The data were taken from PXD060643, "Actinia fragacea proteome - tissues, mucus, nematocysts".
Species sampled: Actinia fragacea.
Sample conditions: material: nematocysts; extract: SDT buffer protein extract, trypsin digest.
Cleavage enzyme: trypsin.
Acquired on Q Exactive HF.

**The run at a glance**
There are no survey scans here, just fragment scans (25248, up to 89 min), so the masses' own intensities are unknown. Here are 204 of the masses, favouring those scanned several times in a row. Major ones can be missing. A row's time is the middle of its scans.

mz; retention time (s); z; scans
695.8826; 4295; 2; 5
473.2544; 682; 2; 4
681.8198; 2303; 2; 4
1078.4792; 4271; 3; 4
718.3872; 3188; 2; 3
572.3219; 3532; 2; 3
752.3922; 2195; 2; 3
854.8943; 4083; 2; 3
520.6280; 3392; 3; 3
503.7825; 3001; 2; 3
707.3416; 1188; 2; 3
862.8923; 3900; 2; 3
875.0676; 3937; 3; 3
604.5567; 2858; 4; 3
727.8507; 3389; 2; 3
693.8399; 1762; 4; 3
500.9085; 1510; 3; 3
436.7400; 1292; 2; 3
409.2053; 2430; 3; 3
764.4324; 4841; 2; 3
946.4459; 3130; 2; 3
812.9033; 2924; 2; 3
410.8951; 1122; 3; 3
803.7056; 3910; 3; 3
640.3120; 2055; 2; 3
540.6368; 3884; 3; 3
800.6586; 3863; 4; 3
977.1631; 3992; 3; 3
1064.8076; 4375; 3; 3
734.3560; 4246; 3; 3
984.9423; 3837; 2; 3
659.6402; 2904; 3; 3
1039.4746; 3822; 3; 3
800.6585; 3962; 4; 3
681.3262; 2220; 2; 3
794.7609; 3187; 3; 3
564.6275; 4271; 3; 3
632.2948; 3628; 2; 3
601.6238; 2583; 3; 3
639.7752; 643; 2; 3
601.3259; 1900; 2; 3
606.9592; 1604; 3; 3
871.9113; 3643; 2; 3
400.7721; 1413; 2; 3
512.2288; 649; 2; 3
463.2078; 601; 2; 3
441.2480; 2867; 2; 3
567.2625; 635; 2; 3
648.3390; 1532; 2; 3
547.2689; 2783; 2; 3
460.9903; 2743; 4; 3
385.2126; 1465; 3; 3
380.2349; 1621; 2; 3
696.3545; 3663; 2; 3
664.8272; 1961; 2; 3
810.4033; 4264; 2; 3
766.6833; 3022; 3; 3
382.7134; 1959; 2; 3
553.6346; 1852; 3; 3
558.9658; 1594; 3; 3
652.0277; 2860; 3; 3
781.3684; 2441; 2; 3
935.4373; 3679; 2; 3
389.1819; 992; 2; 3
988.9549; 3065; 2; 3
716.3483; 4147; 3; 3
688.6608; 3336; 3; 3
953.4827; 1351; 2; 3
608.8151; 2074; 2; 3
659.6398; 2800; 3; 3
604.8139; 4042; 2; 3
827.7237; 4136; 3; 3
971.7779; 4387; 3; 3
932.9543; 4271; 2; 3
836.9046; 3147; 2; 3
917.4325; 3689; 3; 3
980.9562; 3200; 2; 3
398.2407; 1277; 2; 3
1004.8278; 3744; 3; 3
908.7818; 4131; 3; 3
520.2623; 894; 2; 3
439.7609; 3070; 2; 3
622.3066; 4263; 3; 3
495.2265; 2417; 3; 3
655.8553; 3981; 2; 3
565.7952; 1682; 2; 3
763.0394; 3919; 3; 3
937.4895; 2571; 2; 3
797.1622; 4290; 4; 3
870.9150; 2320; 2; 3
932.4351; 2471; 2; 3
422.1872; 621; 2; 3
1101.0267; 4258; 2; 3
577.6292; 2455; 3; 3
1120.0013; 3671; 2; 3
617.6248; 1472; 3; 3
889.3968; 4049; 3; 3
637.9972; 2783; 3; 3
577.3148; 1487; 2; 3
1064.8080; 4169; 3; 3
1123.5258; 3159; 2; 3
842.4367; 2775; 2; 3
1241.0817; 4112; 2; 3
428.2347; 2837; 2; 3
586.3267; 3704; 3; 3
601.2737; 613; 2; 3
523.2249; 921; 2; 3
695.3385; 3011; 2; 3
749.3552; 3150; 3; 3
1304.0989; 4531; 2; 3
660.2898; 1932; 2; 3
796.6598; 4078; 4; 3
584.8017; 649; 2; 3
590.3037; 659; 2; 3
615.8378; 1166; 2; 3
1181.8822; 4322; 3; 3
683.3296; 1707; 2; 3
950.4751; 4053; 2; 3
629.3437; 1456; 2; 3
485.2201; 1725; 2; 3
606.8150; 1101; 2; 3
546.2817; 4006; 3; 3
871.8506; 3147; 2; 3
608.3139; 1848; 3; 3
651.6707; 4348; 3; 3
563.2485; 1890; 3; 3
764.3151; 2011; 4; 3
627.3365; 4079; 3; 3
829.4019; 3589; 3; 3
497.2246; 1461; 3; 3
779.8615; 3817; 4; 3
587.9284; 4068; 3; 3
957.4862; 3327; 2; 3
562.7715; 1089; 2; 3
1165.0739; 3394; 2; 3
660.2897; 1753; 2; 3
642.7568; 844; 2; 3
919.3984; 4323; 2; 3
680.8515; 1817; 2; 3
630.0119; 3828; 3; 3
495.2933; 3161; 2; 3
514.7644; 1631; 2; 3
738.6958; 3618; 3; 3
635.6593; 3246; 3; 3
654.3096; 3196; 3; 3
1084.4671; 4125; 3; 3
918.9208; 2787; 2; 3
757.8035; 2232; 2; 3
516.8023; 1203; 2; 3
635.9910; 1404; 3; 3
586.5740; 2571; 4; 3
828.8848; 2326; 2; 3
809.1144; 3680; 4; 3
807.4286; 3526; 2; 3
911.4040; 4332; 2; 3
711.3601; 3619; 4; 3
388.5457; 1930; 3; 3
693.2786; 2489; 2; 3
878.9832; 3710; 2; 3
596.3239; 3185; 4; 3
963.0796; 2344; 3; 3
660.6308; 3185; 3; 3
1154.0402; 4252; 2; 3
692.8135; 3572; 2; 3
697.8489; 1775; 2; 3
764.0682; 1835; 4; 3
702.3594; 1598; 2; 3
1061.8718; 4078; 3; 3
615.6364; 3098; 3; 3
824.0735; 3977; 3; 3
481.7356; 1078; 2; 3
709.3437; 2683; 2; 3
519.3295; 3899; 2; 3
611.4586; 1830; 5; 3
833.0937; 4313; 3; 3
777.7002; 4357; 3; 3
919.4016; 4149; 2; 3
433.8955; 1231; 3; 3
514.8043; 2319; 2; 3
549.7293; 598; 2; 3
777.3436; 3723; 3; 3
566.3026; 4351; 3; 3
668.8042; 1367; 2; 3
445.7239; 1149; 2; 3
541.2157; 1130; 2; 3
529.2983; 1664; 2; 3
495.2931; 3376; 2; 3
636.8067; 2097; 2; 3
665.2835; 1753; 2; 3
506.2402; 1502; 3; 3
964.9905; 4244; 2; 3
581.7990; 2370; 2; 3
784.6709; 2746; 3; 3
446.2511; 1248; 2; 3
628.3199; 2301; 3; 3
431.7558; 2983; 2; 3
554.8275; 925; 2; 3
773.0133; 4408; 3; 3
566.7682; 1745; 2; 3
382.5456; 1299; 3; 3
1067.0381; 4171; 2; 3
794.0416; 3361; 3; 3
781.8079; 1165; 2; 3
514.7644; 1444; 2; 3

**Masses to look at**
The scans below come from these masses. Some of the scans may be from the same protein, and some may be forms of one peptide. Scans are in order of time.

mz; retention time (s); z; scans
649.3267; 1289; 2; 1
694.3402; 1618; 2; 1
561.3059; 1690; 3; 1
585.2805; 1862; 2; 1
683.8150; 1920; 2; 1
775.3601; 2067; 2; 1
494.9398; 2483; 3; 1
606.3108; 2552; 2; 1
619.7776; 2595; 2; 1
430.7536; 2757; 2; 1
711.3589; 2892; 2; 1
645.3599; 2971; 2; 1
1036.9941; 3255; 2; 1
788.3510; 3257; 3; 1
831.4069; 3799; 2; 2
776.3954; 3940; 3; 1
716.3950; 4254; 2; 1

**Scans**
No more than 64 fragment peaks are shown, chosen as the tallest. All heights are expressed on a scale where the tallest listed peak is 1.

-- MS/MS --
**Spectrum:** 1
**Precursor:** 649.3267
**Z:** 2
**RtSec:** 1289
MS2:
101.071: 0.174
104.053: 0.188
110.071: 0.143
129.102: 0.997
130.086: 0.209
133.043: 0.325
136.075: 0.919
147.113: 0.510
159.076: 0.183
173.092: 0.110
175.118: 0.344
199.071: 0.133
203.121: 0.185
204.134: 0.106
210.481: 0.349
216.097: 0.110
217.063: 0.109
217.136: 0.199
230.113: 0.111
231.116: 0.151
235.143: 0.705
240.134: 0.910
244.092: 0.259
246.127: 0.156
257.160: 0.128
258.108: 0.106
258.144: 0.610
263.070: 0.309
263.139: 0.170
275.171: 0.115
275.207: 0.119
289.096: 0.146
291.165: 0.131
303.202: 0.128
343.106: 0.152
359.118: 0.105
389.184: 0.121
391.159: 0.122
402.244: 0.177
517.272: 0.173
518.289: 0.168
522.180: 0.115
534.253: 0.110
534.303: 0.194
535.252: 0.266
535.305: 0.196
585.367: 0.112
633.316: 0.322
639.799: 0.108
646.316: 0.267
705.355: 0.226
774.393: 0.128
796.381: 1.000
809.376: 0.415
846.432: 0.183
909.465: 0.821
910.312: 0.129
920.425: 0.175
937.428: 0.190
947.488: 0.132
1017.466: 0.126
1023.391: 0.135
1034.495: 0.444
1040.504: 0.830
Candidates:
1) ASVMLYDNEKK [99%]
From: Protein enabled homolog isoform X1 (LOC116299325, A0A6P8I757, Actinia tenebrosa)
Annotation:
147.113	y(1) +K
275.207	y(2) +K
518.289	y(4) +NE
633.316	y(5) +D
796.381	y(6) +Y
909.465	y(7) +L
1040.504	y(8) +M
159.076	b(2) +AS
258.144	b(3) +V
389.184	b(4) +M
129.102	y(1)-H2O
130.086	y(1)-NH3
240.134	b(3)-H2O
203.121	internal-VM-CO
216.097	internal-NE-CO
231.116	internal-VM
244.092	internal-NE
359.118	internal-DNE
522.180	internal-YDNE
104.053	imm. M
136.075	imm. Y

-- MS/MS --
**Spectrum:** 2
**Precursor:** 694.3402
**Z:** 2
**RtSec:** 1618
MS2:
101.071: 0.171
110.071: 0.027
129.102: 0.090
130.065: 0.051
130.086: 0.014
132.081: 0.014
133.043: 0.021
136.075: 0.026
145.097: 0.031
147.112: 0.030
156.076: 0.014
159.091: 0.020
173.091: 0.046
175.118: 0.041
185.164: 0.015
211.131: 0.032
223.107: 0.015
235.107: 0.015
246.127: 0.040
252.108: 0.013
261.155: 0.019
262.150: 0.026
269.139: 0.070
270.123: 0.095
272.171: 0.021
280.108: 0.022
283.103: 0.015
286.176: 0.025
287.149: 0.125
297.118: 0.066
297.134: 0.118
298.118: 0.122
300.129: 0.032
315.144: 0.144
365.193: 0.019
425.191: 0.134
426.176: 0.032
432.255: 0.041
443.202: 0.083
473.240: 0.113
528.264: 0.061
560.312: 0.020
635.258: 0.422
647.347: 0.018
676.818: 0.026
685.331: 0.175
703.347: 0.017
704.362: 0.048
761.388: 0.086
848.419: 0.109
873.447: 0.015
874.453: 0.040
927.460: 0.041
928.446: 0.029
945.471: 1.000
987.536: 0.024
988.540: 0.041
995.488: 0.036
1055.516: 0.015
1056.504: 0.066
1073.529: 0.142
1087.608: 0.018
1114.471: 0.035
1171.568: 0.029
Candidates:
1) QWQPSGGSQGLSR [99%]
From: Protein enabled homolog isoform X1 (LOC116299325, A0A6P8I757, Actinia tenebrosa)
Annotation:
175.118	y(1) +R
262.150	y(2) +S
432.255	y(4) +GL
560.312	y(5) +Q
647.347	y(6) +S
704.362	y(7) +G
761.388	y(8) +G
848.419	y(9) +S
945.471	y(10) +P
473.240	y(10)^2
1073.529	y(11) +Q
315.144	b(2) +QW
443.202	b(3) +Q
927.460	y(10)-H2O
928.446	y(10)-NH3
1055.516	y(11)-H2O
1056.504	y(11)-NH3
528.264	y(11)-H2O^2
297.134	b(2)-H2O
298.118	b(2)-NH3
425.191	b(3)-H2O
426.176	b(3)-NH3
101.071	a(1)
287.149	a(2)
685.331	precursor-H2O^2
159.091	imm. W

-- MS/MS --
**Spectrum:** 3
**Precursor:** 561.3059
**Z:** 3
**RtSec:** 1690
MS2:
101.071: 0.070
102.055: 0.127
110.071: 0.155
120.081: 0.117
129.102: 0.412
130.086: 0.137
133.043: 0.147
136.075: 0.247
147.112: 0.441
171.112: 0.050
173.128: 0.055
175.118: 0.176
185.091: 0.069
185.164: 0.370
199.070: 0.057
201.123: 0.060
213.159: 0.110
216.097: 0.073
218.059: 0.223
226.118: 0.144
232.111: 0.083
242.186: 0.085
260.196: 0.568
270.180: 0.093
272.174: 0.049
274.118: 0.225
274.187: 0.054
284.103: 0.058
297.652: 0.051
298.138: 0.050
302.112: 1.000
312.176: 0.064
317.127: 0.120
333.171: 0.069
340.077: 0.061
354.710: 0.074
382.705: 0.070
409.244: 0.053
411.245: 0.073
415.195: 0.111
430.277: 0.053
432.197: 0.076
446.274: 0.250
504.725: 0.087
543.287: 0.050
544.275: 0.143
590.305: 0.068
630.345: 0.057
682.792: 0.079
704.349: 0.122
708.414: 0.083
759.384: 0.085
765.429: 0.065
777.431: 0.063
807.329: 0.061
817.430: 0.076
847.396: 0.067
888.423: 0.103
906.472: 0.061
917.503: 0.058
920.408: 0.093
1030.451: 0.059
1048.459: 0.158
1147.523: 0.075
Candidates:
1) KVNDHAVVINC[Carbamidomethyl]ALAR picked at isotope +2 [90%]
From: Protein enabled homolog isoform X1 (LOC116299325, A0A6P8I757, Actinia tenebrosa)
Annotation:
175.118	y(1) +R
430.277	y(4) +ALA
590.305	y(5) +C[Carbamidomethyl]
704.349	y(6) +N
817.430	y(7) +I
297.652	b(5)^2
333.171	b(6)^2 +A
382.705	b(7)^2 +V
110.071	imm. H
133.043	imm. C(cam)

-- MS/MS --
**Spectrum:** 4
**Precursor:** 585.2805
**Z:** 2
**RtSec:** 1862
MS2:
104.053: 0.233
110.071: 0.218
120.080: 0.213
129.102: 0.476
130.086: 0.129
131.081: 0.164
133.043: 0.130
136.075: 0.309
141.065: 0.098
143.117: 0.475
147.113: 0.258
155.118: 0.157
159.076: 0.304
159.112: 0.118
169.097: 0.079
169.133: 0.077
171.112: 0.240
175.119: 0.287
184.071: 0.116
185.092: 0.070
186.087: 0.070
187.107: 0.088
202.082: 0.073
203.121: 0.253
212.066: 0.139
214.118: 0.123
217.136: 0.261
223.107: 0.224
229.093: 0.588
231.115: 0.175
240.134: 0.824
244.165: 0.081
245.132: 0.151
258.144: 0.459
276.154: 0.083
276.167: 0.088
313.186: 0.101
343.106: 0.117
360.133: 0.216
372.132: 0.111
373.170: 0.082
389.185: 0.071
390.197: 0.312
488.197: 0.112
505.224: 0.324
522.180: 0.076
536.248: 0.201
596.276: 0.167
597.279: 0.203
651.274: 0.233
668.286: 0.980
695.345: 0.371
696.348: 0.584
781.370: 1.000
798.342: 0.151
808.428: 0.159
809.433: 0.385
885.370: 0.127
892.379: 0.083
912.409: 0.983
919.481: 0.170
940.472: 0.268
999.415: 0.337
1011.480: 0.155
Compared with scan 1, this peptide measures about 128.09 Da lighter. Shared peaks include that scan's b(2), b(3), b(4) and y(1). Shifted by that mass: scan 1's y(4) to 390.197 (y(3) here), y(5) to 505.224 (y(4) here), y(6) to 668.286 (y(5) here), y(7) to 781.370 (y(6) here), y(8) to 912.409 (y(7) here).
Candidates:
1) ASVMLYDNEK [99%]
From: Protein enabled homolog isoform X1 (LOC116299325, A0A6P8I757, Actinia tenebrosa)
Annotation:
147.113	y(1) +K
276.154	y(2) +E
390.197	y(3) +N
505.224	y(4) +D
668.286	y(5) +Y
781.370	y(6) +L
912.409	y(7) +M
1011.480	y(8) +V
159.076	b(2) +AS
258.144	b(3) +V
389.185	b(4) +M
129.102	y(1)-H2O
130.086	y(1)-NH3
373.170	y(3)-NH3
488.197	y(4)-NH3
141.065	b(2)-H2O
240.134	b(3)-H2O
131.081	a(2)
159.112	internal-SV-CO
169.097	internal-SV-H2O
187.107	internal-SV
203.121	internal-VM-CO
217.136	internal-ML-CO
231.115	internal-VM
245.132	internal-ML
522.180	internal-YDNE
104.053	imm. M
136.075	imm. Y

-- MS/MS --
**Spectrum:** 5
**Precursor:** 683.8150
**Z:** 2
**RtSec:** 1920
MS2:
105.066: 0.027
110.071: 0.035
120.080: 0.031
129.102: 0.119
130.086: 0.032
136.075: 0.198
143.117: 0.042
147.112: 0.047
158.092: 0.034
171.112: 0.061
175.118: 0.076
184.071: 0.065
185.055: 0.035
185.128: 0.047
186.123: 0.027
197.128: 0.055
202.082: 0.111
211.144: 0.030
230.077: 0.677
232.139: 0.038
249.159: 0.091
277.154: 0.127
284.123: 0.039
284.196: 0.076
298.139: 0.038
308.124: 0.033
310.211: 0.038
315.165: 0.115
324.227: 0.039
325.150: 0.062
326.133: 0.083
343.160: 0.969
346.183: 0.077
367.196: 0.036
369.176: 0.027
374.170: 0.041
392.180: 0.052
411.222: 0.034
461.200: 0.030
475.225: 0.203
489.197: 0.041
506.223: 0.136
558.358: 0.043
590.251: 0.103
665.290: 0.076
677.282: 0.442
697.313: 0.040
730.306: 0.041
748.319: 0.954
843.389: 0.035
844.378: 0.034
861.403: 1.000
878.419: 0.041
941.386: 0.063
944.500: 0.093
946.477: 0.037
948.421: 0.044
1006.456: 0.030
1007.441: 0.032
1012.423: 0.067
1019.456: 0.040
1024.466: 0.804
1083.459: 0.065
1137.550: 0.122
Candidates:
1) NDLYLASDENGR [99%]
From: a variant or close relative of Uncharacterized protein LOC116287747 (LOC116287747, A0A6P8H1M2, Actinia tenebrosa)
Annotation:
175.118	y(1) +R
232.139	y(2) +G
346.183	y(3) +N
475.225	y(4) +E
590.251	y(5) +D
677.282	y(6) +S
748.319	y(7) +A
861.403	y(8) +L
1024.466	y(9) +Y
1137.550	y(10) +L
230.077	b(2) +ND
343.160	b(3) +L
506.223	b(4) +Y
158.092	y(1)-NH3
730.306	y(7)-H2O
843.389	y(8)-H2O
844.378	y(8)-NH3
1006.456	y(9)-H2O
1007.441	y(9)-NH3
325.150	b(3)-H2O
326.133	b(3)-NH3
489.197	b(4)-NH3
202.082	a(2)
315.165	a(3)
185.128	internal-LA
249.159	internal-LY-CO
277.154	internal-LY
392.180	internal-DLY
136.075	imm. Y

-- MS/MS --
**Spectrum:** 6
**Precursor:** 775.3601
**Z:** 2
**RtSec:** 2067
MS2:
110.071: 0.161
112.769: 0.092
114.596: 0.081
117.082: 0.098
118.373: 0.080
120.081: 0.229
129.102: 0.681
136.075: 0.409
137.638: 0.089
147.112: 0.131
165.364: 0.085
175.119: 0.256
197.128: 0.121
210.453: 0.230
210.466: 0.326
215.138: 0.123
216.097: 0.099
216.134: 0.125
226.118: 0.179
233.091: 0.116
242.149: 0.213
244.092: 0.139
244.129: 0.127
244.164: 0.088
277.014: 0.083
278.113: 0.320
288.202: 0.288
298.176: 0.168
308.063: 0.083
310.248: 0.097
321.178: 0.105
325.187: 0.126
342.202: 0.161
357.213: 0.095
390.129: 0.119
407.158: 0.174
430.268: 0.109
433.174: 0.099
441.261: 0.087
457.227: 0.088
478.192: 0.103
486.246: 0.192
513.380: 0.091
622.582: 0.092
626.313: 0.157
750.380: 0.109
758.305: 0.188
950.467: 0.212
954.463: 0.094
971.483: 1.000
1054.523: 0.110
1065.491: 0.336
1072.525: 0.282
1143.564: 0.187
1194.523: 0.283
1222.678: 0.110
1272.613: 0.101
Candidates:
1) YNEATPTFHQWR [99%]
From: Protein enabled homolog isoform X1 (LOC116299325, A0A6P8I757, Actinia tenebrosa)
Annotation:
175.119	y(1) +R
626.313	y(4) +HQW
971.483	y(7) +PTF
486.246	y(7)^2
1072.525	y(8) +T
1143.564	y(9) +A
1272.613	y(10) +E
278.113	b(2) +YN
407.158	b(3) +E
478.192	b(4) +A
954.463	y(7)-NH3
1054.523	y(8)-H2O
390.129	b(3)-NH3
110.071	imm. H
120.081	imm. F
136.075	imm. Y

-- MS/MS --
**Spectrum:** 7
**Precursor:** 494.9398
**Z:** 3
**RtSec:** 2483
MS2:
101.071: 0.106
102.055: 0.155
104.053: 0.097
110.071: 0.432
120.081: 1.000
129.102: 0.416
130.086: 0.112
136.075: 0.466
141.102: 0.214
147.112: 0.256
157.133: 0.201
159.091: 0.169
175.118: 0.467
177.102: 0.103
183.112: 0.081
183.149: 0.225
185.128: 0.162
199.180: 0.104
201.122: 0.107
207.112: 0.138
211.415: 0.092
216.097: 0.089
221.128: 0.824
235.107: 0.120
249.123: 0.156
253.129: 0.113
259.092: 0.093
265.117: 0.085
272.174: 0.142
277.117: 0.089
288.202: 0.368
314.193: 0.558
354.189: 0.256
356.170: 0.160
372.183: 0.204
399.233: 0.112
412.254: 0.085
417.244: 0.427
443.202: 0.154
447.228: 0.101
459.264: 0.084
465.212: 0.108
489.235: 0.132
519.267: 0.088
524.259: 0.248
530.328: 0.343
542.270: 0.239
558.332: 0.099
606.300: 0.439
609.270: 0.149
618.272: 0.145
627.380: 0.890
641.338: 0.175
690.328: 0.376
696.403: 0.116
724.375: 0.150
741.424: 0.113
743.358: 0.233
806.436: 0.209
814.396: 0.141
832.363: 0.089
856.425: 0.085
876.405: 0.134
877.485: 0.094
Candidates:
1) FAHSVVTNPIEIR [99%]
From: RNA helicase (LOC116299229, A0A6P8I590, Actinia tenebrosa)
Annotation:
175.118	y(1) +R
288.202	y(2) +I
417.244	y(3) +E
530.328	y(4) +I
627.380	y(5) +P
314.193	y(5)^2
741.424	y(6) +N
356.170	b(3) +FAH
443.202	b(4) +S
542.270	b(5) +V
641.338	b(6) +V
856.425	b(8) +TN
399.233	y(3)-H2O
524.259	b(5)-H2O
724.375	b(7)-H2O
183.112	internal-VT-H2O
201.122	internal-VT
216.097	internal-TN
102.055	imm. E
110.071	imm. H
120.081	imm. F

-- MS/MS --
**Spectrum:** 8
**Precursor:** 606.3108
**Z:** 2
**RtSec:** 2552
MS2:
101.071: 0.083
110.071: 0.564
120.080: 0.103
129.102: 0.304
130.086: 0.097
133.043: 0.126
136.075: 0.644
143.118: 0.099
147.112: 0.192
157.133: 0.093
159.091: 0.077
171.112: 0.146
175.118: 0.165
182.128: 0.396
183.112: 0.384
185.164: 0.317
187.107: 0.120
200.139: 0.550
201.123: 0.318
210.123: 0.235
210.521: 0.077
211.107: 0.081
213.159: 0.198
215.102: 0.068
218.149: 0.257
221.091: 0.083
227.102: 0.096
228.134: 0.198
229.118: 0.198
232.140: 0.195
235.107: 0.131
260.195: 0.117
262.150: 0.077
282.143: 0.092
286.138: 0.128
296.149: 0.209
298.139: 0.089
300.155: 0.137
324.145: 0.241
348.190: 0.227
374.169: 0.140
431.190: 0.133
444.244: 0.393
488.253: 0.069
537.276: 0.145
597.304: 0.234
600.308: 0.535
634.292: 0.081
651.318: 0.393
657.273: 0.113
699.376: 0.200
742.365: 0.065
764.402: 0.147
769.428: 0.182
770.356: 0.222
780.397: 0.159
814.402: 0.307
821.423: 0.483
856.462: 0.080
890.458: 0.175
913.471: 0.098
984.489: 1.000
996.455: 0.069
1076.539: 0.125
Candidates:
1) QVYGLNFQSR [99%]
From: Protein enabled homolog isoform X1 (LOC116299325, A0A6P8I757, Actinia tenebrosa)
Annotation:
175.118	y(1) +R
262.150	y(2) +S
537.276	y(4) +FQ
651.318	y(5) +N
764.402	y(6) +L
821.423	y(7) +G
984.489	y(8) +Y
228.134	b(2) +QV
634.292	y(5)-NH3
210.123	b(2)-H2O
211.107	b(2)-NH3
374.169	b(3)-NH3
431.190	b(4)-NH3
101.071	a(1)
200.139	a(2)
597.304	precursor-H2O^2
120.080	imm. F
136.075	imm. Y

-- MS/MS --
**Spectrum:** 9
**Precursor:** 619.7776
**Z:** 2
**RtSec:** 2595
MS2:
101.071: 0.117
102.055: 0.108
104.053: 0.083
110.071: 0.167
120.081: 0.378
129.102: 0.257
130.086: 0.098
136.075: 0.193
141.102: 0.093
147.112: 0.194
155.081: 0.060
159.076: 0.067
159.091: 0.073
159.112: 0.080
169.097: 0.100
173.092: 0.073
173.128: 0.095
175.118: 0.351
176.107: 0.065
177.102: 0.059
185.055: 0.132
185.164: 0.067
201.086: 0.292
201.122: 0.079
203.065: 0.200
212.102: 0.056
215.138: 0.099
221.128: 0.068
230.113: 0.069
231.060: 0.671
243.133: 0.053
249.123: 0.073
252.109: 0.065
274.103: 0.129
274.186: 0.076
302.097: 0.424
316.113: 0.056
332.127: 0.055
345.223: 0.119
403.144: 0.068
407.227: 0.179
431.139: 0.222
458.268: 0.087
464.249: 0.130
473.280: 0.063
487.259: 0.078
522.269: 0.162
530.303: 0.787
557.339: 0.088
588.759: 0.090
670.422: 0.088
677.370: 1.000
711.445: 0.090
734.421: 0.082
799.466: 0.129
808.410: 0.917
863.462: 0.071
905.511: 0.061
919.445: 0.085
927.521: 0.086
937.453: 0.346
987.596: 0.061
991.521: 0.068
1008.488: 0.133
Candidates:
1) DDAEMFGQAVR [99%]
From: Protein enabled homolog isoform X1 (LOC116299325, A0A6P8I757, Actinia tenebrosa)
Annotation:
175.118	y(1) +R
274.186	y(2) +V
345.223	y(3) +A
473.280	y(4) +Q
530.303	y(5) +G
677.370	y(6) +F
808.410	y(7) +M
937.453	y(8) +E
1008.488	y(9) +A
231.060	b(2) +DD
302.097	b(3) +A
431.139	b(4) +E
919.445	y(8)-H2O
203.065	a(2)
274.103	a(3)
403.144	a(4)
173.092	internal-AE-CO
201.086	internal-AE
316.113	internal-DAE
332.127	internal-AEM
101.071	imm. Q
102.055	imm. E
104.053	imm. M
120.081	imm. F

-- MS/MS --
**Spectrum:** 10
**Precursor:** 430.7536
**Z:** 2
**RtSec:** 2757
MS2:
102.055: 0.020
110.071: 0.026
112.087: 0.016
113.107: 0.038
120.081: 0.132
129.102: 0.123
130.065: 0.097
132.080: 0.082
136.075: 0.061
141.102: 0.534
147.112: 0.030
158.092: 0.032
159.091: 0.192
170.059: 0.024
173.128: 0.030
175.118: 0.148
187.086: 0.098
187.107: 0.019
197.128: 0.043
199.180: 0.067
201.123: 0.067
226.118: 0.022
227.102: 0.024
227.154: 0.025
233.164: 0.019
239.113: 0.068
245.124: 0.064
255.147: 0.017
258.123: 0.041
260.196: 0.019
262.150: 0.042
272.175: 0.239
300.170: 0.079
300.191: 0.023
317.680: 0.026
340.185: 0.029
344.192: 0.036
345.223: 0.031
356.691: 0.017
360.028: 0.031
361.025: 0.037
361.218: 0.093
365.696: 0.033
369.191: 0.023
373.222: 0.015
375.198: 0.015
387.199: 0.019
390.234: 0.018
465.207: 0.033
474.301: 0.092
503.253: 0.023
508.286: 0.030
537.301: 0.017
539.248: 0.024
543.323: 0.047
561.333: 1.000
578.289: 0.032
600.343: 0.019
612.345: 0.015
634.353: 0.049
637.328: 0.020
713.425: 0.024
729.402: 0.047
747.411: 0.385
Candidates:
1) IWSLVSR [99%]
From: Uncharacterized protein LOC116287747 (LOC116287747, A0A6P8H1M2, Actinia tenebrosa)
Annotation:
175.118	y(1) +R
262.150	y(2) +S
361.218	y(3) +V
474.301	y(4) +L
561.333	y(5) +S
747.411	y(6) +W
300.170	b(2) +IW
387.199	b(3) +S
158.092	y(1)-NH3
245.124	y(2)-NH3
344.192	y(3)-NH3
543.323	y(5)-H2O
729.402	y(6)-H2O
365.696	y(6)-NH3^2
369.191	b(3)-H2O
272.175	a(2)
173.128	internal-SL-CO
187.107	internal-VS
201.123	internal-SL
300.191	internal-SLV
112.087	imm. R-NH3
159.091	imm. W

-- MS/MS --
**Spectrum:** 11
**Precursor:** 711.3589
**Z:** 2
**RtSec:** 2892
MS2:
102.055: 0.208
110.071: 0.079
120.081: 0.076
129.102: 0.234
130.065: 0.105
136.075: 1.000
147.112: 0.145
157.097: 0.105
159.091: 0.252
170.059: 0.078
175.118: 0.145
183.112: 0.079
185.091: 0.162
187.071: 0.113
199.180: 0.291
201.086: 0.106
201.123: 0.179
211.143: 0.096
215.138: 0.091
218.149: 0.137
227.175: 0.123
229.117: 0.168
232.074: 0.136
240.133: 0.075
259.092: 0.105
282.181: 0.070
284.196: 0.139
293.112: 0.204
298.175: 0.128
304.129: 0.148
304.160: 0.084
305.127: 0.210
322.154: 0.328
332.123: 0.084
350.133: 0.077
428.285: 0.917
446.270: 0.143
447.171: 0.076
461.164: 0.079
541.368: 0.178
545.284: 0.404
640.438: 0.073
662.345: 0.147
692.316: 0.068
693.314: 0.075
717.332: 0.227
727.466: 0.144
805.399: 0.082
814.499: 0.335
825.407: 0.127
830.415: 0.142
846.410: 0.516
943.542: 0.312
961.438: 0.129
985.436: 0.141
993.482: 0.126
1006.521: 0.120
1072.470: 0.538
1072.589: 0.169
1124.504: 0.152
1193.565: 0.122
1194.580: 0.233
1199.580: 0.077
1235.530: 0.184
Candidates:
1) EGYEESSVLPLAK [99%]
From: Prolyl endopeptidase FAP-like isoform X1 (LOC116288625, A0A6P8HFE3, Actinia tenebrosa)
Annotation:
147.112	y(1) +K
218.149	y(2) +A
428.285	y(4) +PL
541.368	y(5) +L
640.438	y(6) +V
727.466	y(7) +S
814.499	y(8) +S
943.542	y(9) +E
1072.589	y(10) +E
187.071	b(2) +EG
350.133	b(3) +Y
129.102	y(1)-H2O
201.123	y(2)-NH3
332.123	b(3)-H2O
461.164	b(4)-H2O
102.055	a(1)
282.181	internal-PLA
136.075	imm. Y
Probable co-eluting peptide: WYSC[Carbamidomethyl]YTDLASR, 2+, precursor 711.31. Ions: y(1) 175.118, y(4) 446.270, y(6) 662.345, y(7) 825.407, y(8) 985.436, y(9) 1072.470, y(10) 1235.530

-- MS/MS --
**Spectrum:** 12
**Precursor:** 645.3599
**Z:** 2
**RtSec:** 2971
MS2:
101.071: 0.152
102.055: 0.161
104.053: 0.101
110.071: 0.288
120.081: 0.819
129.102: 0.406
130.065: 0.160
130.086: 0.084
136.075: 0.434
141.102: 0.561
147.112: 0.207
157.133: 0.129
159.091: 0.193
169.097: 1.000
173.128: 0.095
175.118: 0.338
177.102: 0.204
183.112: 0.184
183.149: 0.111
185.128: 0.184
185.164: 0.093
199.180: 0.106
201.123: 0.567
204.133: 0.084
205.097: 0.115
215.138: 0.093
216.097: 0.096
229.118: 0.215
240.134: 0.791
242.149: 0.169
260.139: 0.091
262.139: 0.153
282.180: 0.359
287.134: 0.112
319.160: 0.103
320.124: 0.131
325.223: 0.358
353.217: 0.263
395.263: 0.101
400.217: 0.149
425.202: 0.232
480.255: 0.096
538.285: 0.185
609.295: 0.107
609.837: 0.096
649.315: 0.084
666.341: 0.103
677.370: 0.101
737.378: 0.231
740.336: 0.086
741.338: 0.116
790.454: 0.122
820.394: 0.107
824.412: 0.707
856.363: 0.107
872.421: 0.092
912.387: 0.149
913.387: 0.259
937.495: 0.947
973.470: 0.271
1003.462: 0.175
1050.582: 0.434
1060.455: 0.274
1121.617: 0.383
Candidates:
1) APAILSAQLYDK [99%]
From: Acetylcholinesterase-like (LOC116305866, A0A6P8J1W5, Actinia tenebrosa)
Annotation:
147.112	y(1) +K
262.139	y(2) +D
425.202	y(3) +Y
538.285	y(4) +L
666.341	y(5) +Q
737.378	y(6) +A
824.412	y(7) +S
937.495	y(8) +L
1050.582	y(9) +I
1121.617	y(10) +A
609.837	y(11)^2 +P
169.097	b(2) +AP
240.134	b(3) +A
353.217	b(4) +I
129.102	y(1)-H2O
130.086	y(1)-NH3
649.315	y(5)-NH3
141.102	a(2)
325.223	a(4)
157.133	internal-AI-CO
173.128	internal-LS-CO
183.112	internal-LS-H2O
185.128	internal-AI
201.123	internal-LS
242.149	internal-QL
282.180	internal-PAI
287.134	internal-SAQ
395.263	internal-PAIL
400.217	internal-LSAQ
101.071	imm. Q
136.075	imm. Y

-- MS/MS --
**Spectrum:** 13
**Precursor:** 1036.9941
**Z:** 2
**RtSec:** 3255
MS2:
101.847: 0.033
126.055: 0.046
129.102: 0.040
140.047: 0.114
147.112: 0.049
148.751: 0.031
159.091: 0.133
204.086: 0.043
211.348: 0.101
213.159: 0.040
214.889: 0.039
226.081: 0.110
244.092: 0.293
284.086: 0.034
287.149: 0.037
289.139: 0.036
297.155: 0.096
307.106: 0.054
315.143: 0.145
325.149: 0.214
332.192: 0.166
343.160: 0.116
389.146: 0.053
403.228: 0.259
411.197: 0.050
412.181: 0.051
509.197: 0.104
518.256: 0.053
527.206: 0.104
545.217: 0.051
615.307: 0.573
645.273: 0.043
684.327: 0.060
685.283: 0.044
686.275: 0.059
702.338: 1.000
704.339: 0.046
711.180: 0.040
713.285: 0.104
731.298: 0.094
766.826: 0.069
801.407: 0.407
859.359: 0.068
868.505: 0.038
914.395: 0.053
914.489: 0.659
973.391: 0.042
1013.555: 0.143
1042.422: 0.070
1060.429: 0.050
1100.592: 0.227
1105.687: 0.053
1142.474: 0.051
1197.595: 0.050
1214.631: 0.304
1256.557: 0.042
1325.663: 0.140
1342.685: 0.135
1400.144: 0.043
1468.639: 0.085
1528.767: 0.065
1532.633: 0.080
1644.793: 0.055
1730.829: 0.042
Candidates:
1) ENVSDWQNSVIVSPDAGGAK [99%]
From: ribose-phosphate diphosphokinase (LOC116288621, A0A6P8H4M1, Actinia tenebrosa)
Annotation:
147.112	y(1) +K
332.192	y(4) +GGA
403.228	y(5) +A
518.256	y(6) +D
615.307	y(7) +P
702.338	y(8) +S
801.407	y(9) +V
914.489	y(10) +I
1013.555	y(11) +V
1100.592	y(12) +S
1214.631	y(13) +N
1342.685	y(14) +Q
1528.767	y(15) +W
1730.829	y(17) +SD
244.092	b(2) +EN
343.160	b(3) +V
545.217	b(5) +SD
731.298	b(6) +W
859.359	b(7) +Q
973.391	b(8) +N
1060.429	b(9) +S
129.102	y(1)-H2O
684.327	y(8)-H2O
1197.595	y(13)-NH3
1325.663	y(14)-NH3
226.081	b(2)-H2O
325.149	b(3)-H2O
412.181	b(4)-H2O
527.206	b(5)-H2O
713.285	b(6)-H2O
1042.422	b(9)-H2O
1142.474	b(10)-NH3
213.159	internal-VI
287.149	internal-WQ-CO
315.143	internal-WQ
389.146	internal-SDW
159.091	imm. W

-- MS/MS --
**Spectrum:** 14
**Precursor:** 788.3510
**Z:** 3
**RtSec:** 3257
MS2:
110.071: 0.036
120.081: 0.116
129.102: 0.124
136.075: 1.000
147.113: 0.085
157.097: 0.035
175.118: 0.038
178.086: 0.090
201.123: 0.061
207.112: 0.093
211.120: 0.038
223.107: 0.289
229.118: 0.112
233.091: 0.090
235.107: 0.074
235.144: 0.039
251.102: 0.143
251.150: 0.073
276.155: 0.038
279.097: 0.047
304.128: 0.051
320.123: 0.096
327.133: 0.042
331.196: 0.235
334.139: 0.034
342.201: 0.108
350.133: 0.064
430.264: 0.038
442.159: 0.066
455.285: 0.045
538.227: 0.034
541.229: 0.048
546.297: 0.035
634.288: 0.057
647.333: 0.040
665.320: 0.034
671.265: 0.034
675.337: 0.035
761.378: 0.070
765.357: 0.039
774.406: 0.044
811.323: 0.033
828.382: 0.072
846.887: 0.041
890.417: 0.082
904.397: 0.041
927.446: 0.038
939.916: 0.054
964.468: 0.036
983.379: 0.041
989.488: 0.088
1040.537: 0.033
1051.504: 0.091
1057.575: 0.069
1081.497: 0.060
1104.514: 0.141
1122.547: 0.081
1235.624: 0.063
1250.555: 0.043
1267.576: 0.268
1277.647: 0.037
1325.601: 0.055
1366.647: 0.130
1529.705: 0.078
Candidates:
1) YSSFADYYVYDVENNKEEK [99%]
From: Prolyl endopeptidase FAP-like isoform X1 (LOC116288625, A0A6P8HFE3, Actinia tenebrosa)
Annotation:
147.113	y(1) +K
276.155	y(2) +E
647.333	y(5) +NKE
761.378	y(6) +N
890.417	y(7) +E
989.488	y(8) +V
1104.514	y(9) +D
1267.576	y(10) +Y
634.288	y(10)^2
1366.647	y(11) +V
1529.705	y(12) +Y
765.357	y(12)^2
846.887	y(13)^2 +Y
904.397	y(14)^2 +D
939.916	y(15)^2 +A
251.102	b(2) +YS
671.265	b(6)
129.102	y(1)-H2O
1250.555	y(10)-NH3
233.091	b(2)-H2O
320.123	b(3)-H2O
538.227	b(5)-H2O
223.107	a(2)
201.123	internal-VE-CO
207.112	internal-SF-CO
229.118	internal-VE
235.107	internal-SF
279.097	internal-DY
327.133	internal-YY
334.139	internal-FAD
350.133	internal-ADY
442.159	internal-DYY
541.229	internal-DYYV
120.081	imm. F
136.075	imm. Y

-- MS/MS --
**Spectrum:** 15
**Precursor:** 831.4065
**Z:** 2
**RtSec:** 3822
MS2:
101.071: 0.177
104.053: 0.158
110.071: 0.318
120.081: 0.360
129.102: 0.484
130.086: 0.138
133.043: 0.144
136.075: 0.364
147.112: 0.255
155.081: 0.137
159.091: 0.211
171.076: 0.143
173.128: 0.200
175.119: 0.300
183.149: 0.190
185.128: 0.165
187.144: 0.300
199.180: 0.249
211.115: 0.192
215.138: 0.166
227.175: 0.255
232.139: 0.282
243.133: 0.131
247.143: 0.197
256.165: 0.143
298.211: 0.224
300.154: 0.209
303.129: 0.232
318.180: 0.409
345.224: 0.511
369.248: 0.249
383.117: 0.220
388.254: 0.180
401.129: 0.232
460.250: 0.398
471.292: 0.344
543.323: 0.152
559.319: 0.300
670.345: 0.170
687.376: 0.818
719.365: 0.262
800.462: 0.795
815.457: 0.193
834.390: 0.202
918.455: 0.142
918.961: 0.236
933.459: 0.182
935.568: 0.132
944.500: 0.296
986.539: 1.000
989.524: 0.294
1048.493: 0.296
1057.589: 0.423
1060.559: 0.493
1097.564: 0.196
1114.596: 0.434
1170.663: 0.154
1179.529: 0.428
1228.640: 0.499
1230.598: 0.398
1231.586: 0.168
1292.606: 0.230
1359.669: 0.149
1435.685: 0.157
Candidates:
1) DDC[Carbamidomethyl]TLLEANEILQK [90%]
From: Inosine-5'-monophosphate dehydrogenase (LOC116306538, A0A6P8IZ59, Actinia tenebrosa)
Annotation:
147.112	y(1) +K
388.254	y(3) +LQ
815.457	y(7)
944.500	y(8) +E
1057.589	y(9) +L
1170.663	y(10) +L
129.102	y(1)-H2O
130.086	y(1)-NH3
101.071	imm. Q
133.043	imm. C(cam)

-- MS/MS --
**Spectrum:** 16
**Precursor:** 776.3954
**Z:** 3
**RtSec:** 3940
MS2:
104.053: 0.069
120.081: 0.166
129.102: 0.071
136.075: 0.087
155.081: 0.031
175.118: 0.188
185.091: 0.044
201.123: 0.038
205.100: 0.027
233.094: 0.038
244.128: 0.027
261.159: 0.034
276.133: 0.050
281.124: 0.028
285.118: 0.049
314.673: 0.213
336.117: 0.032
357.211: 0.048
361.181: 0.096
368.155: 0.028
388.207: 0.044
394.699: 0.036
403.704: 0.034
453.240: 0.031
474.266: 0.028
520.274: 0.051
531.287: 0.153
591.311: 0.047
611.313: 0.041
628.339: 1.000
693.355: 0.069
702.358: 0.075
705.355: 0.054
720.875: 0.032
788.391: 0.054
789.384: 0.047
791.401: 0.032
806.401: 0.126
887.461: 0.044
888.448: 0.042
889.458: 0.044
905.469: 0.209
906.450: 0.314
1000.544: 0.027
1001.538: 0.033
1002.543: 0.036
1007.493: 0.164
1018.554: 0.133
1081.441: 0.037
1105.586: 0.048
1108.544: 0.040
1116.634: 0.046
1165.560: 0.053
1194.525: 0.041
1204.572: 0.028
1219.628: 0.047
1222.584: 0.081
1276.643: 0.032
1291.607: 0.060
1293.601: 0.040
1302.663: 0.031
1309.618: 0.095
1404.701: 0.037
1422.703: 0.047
Candidates: no reliable match

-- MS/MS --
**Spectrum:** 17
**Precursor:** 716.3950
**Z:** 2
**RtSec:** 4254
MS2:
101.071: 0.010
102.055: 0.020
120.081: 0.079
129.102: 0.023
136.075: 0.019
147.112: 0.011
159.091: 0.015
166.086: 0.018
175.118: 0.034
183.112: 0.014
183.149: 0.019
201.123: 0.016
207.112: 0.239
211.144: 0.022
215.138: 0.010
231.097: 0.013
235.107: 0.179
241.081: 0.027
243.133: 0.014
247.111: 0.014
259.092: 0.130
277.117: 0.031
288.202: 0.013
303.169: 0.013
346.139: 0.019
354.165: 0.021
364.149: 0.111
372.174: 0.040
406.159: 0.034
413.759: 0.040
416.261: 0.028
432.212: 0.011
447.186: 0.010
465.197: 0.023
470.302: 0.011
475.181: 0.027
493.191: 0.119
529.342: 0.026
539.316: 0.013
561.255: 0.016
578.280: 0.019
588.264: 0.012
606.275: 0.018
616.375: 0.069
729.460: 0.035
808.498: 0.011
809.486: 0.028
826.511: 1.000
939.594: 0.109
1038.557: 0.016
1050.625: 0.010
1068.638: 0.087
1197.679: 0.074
Candidates: not identified

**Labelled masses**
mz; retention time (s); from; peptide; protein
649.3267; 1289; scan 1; ASVMLYDNEKK; Protein enabled homolog isoform X1 (A0A6P8I757)
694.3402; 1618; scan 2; QWQPSGGSQGLSR; Protein enabled homolog isoform X1 (A0A6P8I757)
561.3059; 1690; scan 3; KVNDHAVVINC[Carbamidomethyl]ALAR picked at isotope +2; Protein enabled homolog isoform X1 (A0A6P8I757)
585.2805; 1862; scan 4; ASVMLYDNEK; Protein enabled homolog isoform X1 (A0A6P8I757)
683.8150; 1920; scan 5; NDLYLASDENGR; a variant or close relative of Uncharacterized protein LOC116287747 (A0A6P8H1M2)
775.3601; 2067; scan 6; YNEATPTFHQWR; Protein enabled homolog isoform X1 (A0A6P8I757)
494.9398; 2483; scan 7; FAHSVVTNPIEIR; RNA helicase (A0A6P8I590)
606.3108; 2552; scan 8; QVYGLNFQSR; Protein enabled homolog isoform X1 (A0A6P8I757)
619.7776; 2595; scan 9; DDAEMFGQAVR; Protein enabled homolog isoform X1 (A0A6P8I757)
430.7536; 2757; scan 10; IWSLVSR; Uncharacterized protein LOC116287747 (A0A6P8H1M2)
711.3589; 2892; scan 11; EGYEESSVLPLAK; Prolyl endopeptidase FAP-like isoform X1 (A0A6P8HFE3)
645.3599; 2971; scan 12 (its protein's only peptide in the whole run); APAILSAQLYDK; Acetylcholinesterase-like (A0A6P8J1W5) (rests on one peptide)
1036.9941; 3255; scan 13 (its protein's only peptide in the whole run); ENVSDWQNSVIVSPDAGGAK; ribose-phosphate diphosphokinase (A0A6P8H4M1) (rests on one peptide)
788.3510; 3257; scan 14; YSSFADYYVYDVENNKEEK; Prolyl endopeptidase FAP-like isoform X1 (A0A6P8HFE3)
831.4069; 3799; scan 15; DDC[Carbamidomethyl]TLLEANEILQK; Inosine-5'-monophosphate dehydrogenase (A0A6P8IZ59)
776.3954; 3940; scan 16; no label; -
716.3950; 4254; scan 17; no label; -

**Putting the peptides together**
- Scans 1, 2, 3, 4, 6, 8 and 9: 7 peptides of Protein enabled homolog isoform X1 (LOC116299325, A0A6P8I757, Actinia tenebrosa). These scans cover residues 11-34, 52-66, 70-81 and 85-105 of its 432 residues.
- Scans 5 and 10: 2 peptides of Uncharacterized protein LOC116287747 (LOC116287747, A0A6P8H1M2, Actinia tenebrosa) or of its close relatives.
- Scans 11 and 14: 2 peptides of Prolyl endopeptidase FAP-like isoform X1 (LOC116288625, A0A6P8HFE3, Actinia tenebrosa). These scans cover residues 173-191 and 733-745 of its 821 residues.